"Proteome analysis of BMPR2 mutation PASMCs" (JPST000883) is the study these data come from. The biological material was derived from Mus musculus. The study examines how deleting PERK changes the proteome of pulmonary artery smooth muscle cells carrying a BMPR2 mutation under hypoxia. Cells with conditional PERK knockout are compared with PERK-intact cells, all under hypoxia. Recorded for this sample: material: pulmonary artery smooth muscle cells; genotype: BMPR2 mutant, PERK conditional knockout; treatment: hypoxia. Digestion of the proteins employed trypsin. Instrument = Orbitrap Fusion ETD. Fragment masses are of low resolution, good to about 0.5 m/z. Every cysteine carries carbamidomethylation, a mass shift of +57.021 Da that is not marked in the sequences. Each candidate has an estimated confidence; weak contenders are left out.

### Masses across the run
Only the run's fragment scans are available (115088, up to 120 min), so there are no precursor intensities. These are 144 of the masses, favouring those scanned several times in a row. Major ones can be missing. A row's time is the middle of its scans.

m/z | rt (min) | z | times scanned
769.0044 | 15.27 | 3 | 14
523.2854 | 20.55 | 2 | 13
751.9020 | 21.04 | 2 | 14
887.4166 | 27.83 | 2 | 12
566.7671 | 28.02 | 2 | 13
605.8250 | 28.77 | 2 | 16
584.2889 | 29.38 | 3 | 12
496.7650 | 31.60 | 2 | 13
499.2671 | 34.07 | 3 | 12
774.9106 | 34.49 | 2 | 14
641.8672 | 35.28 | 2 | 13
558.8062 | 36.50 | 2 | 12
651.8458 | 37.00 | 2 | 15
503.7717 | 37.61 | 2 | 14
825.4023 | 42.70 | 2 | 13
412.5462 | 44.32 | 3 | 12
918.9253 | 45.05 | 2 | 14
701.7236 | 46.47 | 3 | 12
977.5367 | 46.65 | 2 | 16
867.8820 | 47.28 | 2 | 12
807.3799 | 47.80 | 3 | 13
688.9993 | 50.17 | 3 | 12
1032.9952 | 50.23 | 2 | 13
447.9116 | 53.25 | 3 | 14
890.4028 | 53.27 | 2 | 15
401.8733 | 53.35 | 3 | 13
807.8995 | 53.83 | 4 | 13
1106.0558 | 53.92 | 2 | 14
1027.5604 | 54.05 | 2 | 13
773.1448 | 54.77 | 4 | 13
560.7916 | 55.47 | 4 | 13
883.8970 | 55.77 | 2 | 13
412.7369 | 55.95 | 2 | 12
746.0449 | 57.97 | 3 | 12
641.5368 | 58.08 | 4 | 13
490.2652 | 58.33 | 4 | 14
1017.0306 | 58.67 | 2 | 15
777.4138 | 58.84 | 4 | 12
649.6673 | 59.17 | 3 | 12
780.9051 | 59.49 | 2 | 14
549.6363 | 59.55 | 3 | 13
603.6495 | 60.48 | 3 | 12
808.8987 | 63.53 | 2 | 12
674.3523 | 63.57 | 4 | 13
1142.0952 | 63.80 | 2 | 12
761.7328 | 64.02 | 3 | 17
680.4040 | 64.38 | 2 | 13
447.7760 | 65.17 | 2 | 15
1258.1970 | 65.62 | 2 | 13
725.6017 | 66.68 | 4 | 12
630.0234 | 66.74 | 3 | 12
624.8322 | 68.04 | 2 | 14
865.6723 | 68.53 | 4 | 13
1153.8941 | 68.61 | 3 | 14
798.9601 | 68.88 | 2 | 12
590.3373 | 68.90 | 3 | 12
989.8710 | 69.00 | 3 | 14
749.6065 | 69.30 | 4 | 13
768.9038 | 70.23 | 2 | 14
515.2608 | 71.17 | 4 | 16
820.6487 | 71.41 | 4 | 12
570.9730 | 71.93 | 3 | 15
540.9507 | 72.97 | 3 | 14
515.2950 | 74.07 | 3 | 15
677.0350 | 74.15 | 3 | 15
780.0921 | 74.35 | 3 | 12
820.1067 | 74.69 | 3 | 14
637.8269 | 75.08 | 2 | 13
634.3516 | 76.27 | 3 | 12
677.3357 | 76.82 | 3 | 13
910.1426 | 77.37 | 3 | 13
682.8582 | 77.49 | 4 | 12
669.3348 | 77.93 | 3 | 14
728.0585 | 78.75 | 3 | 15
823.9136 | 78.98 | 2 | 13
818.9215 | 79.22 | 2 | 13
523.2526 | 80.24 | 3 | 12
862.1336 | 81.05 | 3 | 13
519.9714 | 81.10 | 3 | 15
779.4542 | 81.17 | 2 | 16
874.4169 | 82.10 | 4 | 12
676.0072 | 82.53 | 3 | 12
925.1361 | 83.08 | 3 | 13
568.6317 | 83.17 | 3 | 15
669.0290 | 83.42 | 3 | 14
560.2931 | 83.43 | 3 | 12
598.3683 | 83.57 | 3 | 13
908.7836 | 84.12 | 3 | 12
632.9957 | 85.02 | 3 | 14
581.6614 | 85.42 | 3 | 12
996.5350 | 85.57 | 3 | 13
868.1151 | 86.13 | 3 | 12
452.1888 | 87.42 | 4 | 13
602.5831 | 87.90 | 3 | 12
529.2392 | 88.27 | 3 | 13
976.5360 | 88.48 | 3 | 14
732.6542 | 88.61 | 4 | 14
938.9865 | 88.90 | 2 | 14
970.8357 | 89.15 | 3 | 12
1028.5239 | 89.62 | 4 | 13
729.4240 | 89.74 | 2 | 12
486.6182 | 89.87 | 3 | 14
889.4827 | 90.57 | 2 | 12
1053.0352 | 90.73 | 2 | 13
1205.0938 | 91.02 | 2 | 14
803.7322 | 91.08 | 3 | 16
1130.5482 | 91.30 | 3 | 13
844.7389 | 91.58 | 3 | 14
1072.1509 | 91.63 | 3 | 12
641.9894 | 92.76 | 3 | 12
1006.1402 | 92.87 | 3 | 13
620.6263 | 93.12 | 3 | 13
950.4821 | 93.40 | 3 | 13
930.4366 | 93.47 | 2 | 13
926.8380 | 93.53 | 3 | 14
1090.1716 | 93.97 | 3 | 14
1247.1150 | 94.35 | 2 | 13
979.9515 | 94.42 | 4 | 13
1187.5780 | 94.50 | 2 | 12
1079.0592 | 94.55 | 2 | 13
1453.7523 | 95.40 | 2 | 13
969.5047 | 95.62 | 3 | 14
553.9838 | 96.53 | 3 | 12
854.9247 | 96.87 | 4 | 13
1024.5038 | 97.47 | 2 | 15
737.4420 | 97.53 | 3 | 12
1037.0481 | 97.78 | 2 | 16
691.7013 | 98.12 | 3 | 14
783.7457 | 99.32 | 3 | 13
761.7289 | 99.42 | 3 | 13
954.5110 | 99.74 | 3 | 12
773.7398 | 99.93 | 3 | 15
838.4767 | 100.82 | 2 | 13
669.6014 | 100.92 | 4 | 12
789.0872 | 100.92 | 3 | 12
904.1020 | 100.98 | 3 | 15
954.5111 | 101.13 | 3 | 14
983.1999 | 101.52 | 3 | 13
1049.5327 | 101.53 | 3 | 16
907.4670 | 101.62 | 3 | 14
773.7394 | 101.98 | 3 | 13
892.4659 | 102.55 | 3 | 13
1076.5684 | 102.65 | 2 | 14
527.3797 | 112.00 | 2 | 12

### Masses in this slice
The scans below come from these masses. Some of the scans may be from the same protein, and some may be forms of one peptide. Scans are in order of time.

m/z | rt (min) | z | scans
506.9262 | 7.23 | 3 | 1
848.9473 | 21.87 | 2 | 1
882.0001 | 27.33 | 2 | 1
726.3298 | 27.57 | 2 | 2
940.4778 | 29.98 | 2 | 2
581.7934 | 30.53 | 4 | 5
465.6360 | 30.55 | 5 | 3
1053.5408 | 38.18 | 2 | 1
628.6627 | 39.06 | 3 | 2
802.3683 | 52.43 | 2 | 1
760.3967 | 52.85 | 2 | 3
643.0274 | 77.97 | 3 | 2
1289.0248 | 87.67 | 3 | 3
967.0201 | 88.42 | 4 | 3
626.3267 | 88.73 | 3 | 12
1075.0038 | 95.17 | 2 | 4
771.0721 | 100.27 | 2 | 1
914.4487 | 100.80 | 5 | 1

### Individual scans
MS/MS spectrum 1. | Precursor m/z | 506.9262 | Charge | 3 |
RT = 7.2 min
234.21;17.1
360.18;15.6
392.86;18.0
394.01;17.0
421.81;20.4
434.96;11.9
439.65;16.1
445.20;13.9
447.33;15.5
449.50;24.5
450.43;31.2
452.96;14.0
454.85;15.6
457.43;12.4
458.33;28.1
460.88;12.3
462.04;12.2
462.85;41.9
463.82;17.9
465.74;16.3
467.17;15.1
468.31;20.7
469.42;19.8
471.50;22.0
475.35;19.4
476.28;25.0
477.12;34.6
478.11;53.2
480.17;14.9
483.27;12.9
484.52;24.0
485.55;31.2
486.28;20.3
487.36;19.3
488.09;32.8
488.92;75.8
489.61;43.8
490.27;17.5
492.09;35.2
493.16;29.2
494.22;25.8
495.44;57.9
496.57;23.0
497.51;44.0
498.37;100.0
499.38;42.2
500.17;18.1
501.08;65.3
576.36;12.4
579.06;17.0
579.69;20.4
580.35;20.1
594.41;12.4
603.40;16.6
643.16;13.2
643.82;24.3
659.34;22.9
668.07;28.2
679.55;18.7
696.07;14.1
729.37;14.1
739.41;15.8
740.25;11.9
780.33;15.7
Potential peptides:
1. SPESEKKEQLESK (0.98)
Source protein: Squalene monooxygenase (Sqle, P52019)
Assignments:
y2 234.21
y4 476.28
y8++ 495.44
y10++ 603.40
y11++ 668.07
y12+++ 478.11
b10++ 579.06
parent-H2O+++ 501.08

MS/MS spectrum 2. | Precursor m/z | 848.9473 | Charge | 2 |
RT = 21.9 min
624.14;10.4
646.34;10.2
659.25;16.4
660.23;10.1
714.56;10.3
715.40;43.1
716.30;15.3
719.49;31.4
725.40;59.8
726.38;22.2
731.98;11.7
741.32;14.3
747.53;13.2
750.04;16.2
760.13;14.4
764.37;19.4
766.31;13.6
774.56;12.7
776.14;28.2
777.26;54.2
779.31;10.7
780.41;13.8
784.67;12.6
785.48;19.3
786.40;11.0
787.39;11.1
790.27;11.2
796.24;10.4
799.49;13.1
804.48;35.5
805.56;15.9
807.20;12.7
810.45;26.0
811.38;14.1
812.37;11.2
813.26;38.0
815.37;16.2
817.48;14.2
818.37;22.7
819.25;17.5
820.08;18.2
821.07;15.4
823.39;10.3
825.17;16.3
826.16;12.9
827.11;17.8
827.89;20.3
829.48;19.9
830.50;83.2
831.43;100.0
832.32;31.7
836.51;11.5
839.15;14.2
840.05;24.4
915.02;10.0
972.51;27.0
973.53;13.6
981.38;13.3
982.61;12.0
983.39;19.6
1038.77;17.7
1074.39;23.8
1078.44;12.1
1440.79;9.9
Potential peptides:
1. KQSEADLAEPRPDLK (0.90)
Source protein: Layilin (Layn, Q8C351)
Assignments:
y6 725.40
y9 1038.77
y13 1440.79
b6 659.25
b9 972.51
b13++ 719.49
y7-H2O 836.51
parent-H2O++ 840.05
y6 13C 726.38
b9 13C 973.53

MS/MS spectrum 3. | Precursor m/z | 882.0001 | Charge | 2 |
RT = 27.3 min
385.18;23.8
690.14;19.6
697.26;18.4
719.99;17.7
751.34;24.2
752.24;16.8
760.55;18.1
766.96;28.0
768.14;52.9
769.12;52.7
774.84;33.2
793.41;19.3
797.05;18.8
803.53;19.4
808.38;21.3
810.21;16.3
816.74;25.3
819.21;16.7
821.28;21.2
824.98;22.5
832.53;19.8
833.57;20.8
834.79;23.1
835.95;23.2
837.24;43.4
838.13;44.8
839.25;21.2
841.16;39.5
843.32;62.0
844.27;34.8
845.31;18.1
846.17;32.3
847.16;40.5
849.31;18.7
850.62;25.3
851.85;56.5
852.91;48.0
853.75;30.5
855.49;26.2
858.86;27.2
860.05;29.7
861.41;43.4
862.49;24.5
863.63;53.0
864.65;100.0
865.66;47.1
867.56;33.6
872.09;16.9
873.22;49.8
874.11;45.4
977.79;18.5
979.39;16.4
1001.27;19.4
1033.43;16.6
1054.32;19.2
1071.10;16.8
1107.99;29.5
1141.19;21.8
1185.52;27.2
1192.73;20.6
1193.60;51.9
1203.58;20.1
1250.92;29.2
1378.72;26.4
Potential peptides:
1. LTGVSISQVNHNKPLR (0.90)
Source protein: Flotillin-1 (Flot1, O08917)
Assignments:
y3 385.18
y8 977.79
y10 1192.73
y14++ 774.84
b13 1378.72
b9-H2O 867.56
parent-H2O++ 873.22

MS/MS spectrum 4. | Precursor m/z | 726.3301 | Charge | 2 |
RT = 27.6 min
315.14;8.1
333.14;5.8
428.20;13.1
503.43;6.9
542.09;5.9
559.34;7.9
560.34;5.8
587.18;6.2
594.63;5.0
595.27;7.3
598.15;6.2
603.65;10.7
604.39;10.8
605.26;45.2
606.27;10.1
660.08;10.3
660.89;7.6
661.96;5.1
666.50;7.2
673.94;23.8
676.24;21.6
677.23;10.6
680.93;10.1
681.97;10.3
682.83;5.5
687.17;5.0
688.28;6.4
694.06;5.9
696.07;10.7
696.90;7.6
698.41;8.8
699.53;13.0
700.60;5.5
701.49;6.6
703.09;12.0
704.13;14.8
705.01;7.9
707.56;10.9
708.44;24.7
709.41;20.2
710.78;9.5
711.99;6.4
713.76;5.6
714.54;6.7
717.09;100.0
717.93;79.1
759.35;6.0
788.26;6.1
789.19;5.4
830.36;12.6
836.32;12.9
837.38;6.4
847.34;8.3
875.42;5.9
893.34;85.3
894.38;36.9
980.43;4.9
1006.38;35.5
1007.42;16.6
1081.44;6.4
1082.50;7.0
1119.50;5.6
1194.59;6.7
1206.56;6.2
Potential peptides:
1. M[Oxidation]WRDCPSGLSAR (0.95)
Source protein: Ciliated left-right organizer metallopeptidase (Cirop, A0A286YEC0)
Assignments:
y3 333.14
y5 503.43
y8 847.34
b4 605.26
b8 1006.38
b9 1119.50
b10 1206.56
y3-H2O 315.14
y4-H2O 428.20
y8-NH3 830.36
b4-H2O 587.18
parent-H2O++ 717.09
b4 13C 606.27
b8 13C 1007.42

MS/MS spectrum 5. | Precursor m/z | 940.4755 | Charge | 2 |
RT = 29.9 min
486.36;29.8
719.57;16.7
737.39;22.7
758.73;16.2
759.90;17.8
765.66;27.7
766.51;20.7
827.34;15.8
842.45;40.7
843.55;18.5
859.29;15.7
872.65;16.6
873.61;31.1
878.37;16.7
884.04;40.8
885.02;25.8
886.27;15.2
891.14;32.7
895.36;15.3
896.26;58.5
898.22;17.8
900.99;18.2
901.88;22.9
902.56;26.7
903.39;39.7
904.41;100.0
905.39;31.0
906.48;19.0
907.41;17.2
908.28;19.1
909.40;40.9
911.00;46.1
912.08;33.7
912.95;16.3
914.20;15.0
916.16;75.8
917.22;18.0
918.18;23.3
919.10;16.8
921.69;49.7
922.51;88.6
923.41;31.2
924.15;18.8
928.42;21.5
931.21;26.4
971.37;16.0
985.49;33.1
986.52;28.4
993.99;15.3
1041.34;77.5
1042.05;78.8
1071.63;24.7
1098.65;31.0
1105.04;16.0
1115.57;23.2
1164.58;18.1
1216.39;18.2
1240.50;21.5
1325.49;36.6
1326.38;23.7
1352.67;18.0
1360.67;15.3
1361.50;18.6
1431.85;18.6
Potential peptides:
1. SYVVAGSTGSPSVSYYKK (0.90)
Source protein: Phosphoinositide 3-kinase regulatory subunit 4 (Pik3r4, Q8VD65)
Assignments:
y8 971.37
y10 1115.57
y11 1216.39
y13 1360.67
y14 1431.85
b10 909.40
a8 737.39

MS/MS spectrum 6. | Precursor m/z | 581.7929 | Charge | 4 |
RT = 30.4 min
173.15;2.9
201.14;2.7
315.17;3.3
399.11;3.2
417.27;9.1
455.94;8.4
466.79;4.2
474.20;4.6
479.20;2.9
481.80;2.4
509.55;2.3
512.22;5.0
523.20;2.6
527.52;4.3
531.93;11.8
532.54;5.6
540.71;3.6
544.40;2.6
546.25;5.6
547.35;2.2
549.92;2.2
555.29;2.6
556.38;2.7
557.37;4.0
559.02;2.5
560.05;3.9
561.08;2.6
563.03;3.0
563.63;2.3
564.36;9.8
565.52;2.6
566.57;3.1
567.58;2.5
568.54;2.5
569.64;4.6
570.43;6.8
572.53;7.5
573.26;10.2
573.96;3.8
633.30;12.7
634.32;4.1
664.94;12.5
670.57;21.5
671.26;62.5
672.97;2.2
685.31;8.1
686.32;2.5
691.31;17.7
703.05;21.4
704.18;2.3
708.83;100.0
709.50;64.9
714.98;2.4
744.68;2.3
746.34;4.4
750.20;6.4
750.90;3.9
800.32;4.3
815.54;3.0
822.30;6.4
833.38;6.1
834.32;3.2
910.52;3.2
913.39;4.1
Potential peptides:
1. GETGPAGPSGAPGPAGARGAPGPQGPR (0.45)
2. RGFLSSSSLHGHM[Oxidation]QVHERNK picked at isotope +1 (0.15)
Another sequence also explains some of the peaks.
Source protein: Collagen alpha-1(III) chain (Col3a1, P08121), if the peptide is right
Assignments for the first candidate:
y7-NH3 691.31

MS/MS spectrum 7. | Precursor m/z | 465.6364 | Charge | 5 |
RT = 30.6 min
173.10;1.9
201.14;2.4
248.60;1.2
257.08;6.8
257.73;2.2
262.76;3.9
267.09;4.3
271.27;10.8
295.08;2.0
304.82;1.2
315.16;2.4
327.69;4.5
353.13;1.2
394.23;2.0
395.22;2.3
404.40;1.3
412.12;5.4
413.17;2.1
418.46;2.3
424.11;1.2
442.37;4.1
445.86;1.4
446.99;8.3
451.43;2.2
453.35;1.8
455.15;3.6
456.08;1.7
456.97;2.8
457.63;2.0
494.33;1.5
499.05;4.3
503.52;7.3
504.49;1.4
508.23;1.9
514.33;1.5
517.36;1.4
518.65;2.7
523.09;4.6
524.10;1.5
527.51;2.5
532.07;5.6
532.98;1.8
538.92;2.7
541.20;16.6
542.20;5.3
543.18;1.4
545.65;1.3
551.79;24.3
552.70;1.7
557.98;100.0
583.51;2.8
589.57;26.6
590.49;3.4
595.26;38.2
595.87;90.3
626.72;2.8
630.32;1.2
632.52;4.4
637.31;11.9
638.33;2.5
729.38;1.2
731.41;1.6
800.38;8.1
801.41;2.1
Potential peptides:
1. GETGPAGPSGAPGPAGARGAPGPQGPR (0.30)
Source protein: Collagen alpha-1(III) chain (Col3a1, P08121), if the peptide is right
Assignments:
y13++ 595.87
b20-NH3++ or b20-H2O++ 800.38

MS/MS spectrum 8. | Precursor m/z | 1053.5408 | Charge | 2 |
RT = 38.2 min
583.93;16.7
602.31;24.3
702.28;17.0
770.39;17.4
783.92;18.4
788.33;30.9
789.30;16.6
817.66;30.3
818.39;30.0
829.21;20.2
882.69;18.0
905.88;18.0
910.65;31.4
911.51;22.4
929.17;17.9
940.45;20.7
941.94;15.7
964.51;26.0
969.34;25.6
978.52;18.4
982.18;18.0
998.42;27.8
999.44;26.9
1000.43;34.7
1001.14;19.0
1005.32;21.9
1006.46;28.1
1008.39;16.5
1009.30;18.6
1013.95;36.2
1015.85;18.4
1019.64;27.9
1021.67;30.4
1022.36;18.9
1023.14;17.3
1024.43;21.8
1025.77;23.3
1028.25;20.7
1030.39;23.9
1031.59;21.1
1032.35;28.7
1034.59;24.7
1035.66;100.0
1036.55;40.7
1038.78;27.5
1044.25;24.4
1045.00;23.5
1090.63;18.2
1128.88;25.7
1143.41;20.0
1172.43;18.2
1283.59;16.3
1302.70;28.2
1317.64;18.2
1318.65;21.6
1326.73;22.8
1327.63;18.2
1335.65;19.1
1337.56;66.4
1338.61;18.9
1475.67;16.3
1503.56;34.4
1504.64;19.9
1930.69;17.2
Potential peptides: unassigned

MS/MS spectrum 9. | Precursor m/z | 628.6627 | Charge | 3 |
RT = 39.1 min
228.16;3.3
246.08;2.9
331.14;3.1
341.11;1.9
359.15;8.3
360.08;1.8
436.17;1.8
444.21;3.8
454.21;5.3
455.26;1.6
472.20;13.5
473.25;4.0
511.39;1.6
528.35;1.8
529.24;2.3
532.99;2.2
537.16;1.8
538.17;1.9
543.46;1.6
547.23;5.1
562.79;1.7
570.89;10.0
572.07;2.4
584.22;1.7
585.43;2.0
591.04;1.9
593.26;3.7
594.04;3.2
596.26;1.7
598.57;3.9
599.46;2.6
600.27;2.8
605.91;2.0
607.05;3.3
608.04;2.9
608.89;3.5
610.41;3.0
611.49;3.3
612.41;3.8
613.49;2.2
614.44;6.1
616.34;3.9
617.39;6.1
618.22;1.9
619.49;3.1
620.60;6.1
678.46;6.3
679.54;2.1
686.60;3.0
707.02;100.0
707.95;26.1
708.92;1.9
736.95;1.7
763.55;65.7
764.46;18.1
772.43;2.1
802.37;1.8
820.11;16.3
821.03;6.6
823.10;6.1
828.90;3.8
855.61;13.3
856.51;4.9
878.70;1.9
Potential peptides:
1. SSAILGQYQAYSGQVRR (0.99)
Source protein: GDH/6PGL endoplasmic bifunctional protein (H6pd, Q8CFX1)
Assignments:
y10++ 614.44
y11++ 678.46
y12++ 707.02
y13++ 763.55
y14++ 820.11
y15+++ 570.89
b3 246.08
b4 359.15
b5 472.20
b6 529.24
b5-H2O 454.21
y15++ or b16++ 855.61
b4 13C 360.08
b5-H2O 13C 455.26
b5 13C 473.25

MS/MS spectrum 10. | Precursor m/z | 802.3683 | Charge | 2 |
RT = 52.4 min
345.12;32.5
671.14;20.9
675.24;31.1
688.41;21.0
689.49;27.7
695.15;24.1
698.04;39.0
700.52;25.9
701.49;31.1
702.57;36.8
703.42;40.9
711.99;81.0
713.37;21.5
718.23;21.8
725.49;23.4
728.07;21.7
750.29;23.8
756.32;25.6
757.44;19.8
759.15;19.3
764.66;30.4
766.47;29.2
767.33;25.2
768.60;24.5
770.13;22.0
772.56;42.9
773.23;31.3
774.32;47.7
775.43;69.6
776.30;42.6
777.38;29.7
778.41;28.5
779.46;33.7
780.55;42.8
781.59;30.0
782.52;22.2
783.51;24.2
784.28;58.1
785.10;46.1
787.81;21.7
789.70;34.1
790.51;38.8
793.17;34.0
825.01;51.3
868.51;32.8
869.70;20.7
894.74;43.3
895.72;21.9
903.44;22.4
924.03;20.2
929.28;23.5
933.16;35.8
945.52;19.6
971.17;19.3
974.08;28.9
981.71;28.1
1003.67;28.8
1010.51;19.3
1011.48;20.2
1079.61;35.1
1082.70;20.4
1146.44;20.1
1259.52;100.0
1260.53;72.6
Potential peptides:
1. SKESGWVENEIYY (0.99)
Source protein: Layilin (Layn, Q8C351)
Assignments:
y7 929.28
y10 1259.52
b6 675.24
b7 774.32
b8 903.44
b10 1146.44
b12++ 711.99
b7-H2O 756.32
y2 or b3 345.12
parent-H2O++ 793.17
y10 13C 1260.53

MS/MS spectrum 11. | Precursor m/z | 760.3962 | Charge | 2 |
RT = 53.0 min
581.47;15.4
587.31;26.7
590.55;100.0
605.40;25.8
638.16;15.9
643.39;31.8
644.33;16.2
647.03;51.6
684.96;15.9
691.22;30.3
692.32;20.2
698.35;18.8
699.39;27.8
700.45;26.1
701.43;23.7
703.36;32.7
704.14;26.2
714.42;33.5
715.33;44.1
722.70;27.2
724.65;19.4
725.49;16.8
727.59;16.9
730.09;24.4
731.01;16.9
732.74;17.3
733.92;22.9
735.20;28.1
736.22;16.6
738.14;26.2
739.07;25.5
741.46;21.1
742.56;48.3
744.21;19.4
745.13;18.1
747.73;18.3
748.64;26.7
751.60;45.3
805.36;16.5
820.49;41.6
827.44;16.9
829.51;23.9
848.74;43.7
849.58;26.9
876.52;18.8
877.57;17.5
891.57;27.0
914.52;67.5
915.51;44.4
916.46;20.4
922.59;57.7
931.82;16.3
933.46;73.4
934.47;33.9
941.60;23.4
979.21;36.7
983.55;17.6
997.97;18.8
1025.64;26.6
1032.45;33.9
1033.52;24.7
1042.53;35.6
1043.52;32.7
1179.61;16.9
Potential peptides:
1. LMDKVLESLSCPK (0.99)
Source protein: GDH/6PGL endoplasmic bifunctional protein (H6pd, Q8CFX1)
Assignments:
y6 691.22
y7 820.49
y8 933.46
y9 1032.45
b5 587.31
b7 829.51
parent-H2O++ 751.60
y8 13C 934.47
y9 13C 1033.52

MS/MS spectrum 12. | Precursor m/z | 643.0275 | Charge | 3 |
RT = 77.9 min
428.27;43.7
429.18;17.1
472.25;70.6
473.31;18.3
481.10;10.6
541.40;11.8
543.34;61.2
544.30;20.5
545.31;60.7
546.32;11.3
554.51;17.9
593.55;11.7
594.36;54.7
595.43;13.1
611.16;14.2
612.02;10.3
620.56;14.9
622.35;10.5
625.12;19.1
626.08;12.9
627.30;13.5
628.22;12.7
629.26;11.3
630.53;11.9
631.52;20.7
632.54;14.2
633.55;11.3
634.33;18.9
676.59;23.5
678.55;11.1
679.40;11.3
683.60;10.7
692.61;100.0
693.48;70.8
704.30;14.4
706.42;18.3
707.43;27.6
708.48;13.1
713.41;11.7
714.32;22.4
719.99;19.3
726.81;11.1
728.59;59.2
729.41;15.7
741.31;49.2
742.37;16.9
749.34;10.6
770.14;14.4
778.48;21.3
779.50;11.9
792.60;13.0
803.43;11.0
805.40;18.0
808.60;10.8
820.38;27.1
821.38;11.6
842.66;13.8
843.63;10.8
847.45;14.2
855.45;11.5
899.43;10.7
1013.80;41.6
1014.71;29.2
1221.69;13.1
Potential peptides:
1. LPNGLVIASLENYAPLSR (0.90)
Source protein: Cytochrome b-c1 complex subunit 2, mitochondrial (Uqcrc2, Q9DB77)
Assignments:
y4 472.25
y5 543.34
y6 706.42
y7 820.38
b6 594.36
b7 707.43
b8 778.48
b11++ 554.51
b12 1221.69
b13++ 692.61
b14++ 728.59
y7-NH3 803.43
b11-H2O++ 545.31
y11++ or b12++ 611.16
y4 13C 473.31
y5 13C 544.30
b6 13C 595.43
b7 13C 708.48
b8 13C 779.50
y7 13C 821.38

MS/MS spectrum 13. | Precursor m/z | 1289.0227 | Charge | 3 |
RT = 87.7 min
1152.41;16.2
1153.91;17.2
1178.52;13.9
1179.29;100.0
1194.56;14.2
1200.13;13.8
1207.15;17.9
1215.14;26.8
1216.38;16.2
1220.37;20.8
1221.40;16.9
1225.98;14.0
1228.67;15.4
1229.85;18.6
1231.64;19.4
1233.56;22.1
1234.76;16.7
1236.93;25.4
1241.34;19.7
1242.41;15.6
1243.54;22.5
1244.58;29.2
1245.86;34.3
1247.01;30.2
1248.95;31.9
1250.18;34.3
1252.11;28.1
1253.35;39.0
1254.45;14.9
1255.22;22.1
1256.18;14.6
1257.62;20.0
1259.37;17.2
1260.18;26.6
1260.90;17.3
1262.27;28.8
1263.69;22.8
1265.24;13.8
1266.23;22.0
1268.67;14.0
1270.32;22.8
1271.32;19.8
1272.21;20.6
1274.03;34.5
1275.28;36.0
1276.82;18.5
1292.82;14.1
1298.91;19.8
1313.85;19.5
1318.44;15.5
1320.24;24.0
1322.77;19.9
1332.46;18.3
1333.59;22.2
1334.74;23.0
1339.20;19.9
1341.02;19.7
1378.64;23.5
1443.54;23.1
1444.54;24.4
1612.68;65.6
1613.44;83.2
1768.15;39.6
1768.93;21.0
Potential peptides: unidentified

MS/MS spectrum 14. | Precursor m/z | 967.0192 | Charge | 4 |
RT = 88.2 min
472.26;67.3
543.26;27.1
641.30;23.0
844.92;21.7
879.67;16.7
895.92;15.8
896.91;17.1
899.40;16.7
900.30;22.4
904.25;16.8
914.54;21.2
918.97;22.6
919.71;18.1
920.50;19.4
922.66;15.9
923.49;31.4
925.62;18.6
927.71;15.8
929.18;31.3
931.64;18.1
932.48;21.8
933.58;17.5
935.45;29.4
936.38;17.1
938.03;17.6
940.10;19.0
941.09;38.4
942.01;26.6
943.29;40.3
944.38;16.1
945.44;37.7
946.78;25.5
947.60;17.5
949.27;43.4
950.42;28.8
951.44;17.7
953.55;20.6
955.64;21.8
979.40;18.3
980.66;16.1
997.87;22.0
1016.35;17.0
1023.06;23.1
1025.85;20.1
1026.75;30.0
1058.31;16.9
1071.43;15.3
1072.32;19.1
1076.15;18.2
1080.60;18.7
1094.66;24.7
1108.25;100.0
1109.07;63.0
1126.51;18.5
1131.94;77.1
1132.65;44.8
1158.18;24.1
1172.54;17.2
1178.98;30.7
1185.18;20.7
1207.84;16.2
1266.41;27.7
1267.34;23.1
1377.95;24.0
Potential peptides:
1. TSAAPGGVPLQPQDLEFTKLPNGLVIASLENYAPLSR picked at isotope +1 (0.50)
2. TSAAPGGVPLQPQDLEFTKLPN[Deamidated]GLVIASLENYAPLSR (0.10)
Source protein: Cytochrome b-c1 complex subunit 2, mitochondrial (Uqcrc2, Q9DB77), if the peptide is right
Assignments for the first candidate:
y4 472.26
y5 543.26
y8 949.27
y30+++ 1108.25
y33+++ 1178.98
b8 641.30
b11 979.40
b22++ 1131.94
b25++ 1266.41
b24-H2O++ or y22-H2O++ 1207.84
y8 13C 950.42

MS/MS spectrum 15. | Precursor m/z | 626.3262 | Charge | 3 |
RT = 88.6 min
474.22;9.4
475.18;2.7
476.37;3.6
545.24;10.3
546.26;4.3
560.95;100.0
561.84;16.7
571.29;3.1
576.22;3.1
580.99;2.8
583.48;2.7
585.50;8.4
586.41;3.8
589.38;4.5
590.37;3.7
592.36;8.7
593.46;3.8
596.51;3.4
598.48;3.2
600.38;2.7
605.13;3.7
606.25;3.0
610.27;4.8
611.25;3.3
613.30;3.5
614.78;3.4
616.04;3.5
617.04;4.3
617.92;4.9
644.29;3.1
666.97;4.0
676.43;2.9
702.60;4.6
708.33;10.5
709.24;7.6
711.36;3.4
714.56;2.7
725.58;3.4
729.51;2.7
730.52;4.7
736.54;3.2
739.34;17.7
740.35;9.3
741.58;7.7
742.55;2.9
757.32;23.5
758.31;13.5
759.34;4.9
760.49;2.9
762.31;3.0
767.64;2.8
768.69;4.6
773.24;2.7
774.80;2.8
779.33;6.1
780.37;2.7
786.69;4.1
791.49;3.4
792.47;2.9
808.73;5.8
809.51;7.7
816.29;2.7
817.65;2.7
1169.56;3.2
Potential peptides:
1. IFYFSVPPFAYADIAR (0.99)
Source protein: GDH/6PGL endoplasmic bifunctional protein (H6pd, Q8CFX1)
Assignments:
y4 474.22
y5 545.24
y6 708.33
y7 779.33
y10++ 560.95
y11++ 610.27
b4 571.29
b6 757.32
b10 1169.56
b10++ 585.50
y7-NH3 762.31
b6-H2O 739.34
y4 13C 475.18
y5 13C 546.26
b6-H2O 13C 740.35
b6 13C 758.31
y7 13C 780.37

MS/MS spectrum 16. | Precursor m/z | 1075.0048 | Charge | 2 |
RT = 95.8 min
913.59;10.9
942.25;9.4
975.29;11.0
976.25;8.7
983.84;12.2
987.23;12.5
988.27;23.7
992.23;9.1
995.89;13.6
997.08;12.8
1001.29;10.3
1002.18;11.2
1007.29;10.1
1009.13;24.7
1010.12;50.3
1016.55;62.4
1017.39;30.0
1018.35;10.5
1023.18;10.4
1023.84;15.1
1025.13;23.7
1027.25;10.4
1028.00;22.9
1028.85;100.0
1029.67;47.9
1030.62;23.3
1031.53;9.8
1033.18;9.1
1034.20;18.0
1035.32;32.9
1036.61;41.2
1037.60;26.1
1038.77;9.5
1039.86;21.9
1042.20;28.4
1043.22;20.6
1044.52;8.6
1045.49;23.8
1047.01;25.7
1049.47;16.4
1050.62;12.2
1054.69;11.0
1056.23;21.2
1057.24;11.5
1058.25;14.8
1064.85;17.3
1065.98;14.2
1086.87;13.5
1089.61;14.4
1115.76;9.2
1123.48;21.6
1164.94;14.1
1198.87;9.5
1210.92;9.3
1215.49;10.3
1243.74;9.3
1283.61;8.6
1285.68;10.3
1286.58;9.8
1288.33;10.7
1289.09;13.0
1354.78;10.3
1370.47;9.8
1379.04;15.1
Potential peptides: not identified

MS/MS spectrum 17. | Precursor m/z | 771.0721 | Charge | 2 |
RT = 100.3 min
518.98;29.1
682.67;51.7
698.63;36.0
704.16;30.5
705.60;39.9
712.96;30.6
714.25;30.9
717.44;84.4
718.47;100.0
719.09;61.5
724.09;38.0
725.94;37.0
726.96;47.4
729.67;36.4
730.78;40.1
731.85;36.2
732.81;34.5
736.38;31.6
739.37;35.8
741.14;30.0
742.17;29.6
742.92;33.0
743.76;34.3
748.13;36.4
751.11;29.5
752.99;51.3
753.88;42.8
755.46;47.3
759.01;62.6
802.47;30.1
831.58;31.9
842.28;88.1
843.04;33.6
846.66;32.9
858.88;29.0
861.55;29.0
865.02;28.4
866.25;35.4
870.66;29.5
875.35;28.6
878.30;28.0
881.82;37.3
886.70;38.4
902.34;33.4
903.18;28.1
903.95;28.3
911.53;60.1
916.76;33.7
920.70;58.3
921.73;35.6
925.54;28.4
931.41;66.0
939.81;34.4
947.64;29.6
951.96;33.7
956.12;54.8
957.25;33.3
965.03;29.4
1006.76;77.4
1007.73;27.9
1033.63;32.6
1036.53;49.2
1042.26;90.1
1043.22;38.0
Potential peptides: not identified

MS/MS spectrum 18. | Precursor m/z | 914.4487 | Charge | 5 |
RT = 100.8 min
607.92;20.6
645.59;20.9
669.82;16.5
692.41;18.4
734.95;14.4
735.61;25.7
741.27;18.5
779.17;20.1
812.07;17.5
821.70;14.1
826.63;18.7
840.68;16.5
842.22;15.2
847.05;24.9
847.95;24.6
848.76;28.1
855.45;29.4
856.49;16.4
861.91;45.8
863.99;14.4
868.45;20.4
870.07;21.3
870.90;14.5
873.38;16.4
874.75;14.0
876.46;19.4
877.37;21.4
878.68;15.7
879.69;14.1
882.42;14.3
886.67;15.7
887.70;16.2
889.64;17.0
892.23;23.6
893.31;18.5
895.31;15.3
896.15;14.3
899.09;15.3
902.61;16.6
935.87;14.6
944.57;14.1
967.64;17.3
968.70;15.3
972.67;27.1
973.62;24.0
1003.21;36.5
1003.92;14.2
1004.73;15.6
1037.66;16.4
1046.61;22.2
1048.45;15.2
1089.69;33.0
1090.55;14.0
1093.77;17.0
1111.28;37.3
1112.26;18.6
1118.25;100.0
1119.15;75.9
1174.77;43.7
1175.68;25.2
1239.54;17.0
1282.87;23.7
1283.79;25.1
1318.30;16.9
Potential peptides:
1. VVFEKPFGHDHLSAQQLASELGSFFQEEEMYRVDHYLGK (0.90)
Source protein: GDH/6PGL endoplasmic bifunctional protein (H6pd, Q8CFX1)
Assignments:
y17++ 1089.69
y18++ 1118.25
y19++ 1174.77
y21++ 1282.87
b15++ 847.05
b18++ 1003.21
b19++ 1046.61
b20++ 1111.28
b17++ or b26+++ 967.64
b23++ or y20++ 1239.54
y22++ or b34+++ 1318.30

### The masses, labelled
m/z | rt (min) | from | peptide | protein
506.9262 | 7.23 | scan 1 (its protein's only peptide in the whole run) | SPESEKKEQLESK | Sqle (rests on one peptide)
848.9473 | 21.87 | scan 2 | KQSEADLAEPRPDLK | Layn
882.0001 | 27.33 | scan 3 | LTGVSISQVNHNKPLR | Flot1
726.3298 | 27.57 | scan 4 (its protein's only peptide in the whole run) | M[Oxidation]WRDCPSGLSAR | Cirop (rests on one peptide)
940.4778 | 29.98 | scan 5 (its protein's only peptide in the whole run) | SYVVAGSTGSPSVSYYKK | Pik3r4 (rests on one peptide)
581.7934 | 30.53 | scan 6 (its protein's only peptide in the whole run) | GETGPAGPSGAPGPAGARGAPGPQGPR (only a guess) | Col3a1, if the peptide is right (rests on one peptide)
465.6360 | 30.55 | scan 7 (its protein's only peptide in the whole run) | GETGPAGPSGAPGPAGARGAPGPQGPR (only a guess) | Col3a1, if the peptide is right (rests on one peptide)
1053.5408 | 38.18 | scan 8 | unknown | -
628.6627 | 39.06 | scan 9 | SSAILGQYQAYSGQVRR | H6pd
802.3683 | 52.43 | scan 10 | SKESGWVENEIYY | Layn
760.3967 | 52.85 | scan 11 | LMDKVLESLSCPK | H6pd
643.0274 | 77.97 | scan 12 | LPNGLVIASLENYAPLSR | Uqcrc2
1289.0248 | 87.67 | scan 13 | unknown | -
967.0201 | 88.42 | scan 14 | TSAAPGGVPLQPQDLEFTKLPNGLVIASLENYAPLSR picked at isotope +1 (uncertain) | Uqcrc2, if the peptide is right
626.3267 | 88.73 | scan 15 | IFYFSVPPFAYADIAR | H6pd
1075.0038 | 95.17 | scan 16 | unknown | -
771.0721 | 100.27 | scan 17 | unknown | -
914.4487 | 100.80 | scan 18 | VVFEKPFGHDHLSAQQLASELGSFFQEEEMYRVDHYLGK | H6pd

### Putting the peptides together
- Scans 2 and 10: 2 peptides of Layilin (Layn, Q8C351). These scans cover residues 297-311 and 369-381 of its 381 residues.
- Scans 9, 11, 15 and 18: 4 peptides of GDH/6PGL endoplasmic bifunctional protein (H6pd, Q8CFX1). These scans cover residues 73-85, 136-151, 167-205 and 303-319 of its 789 residues.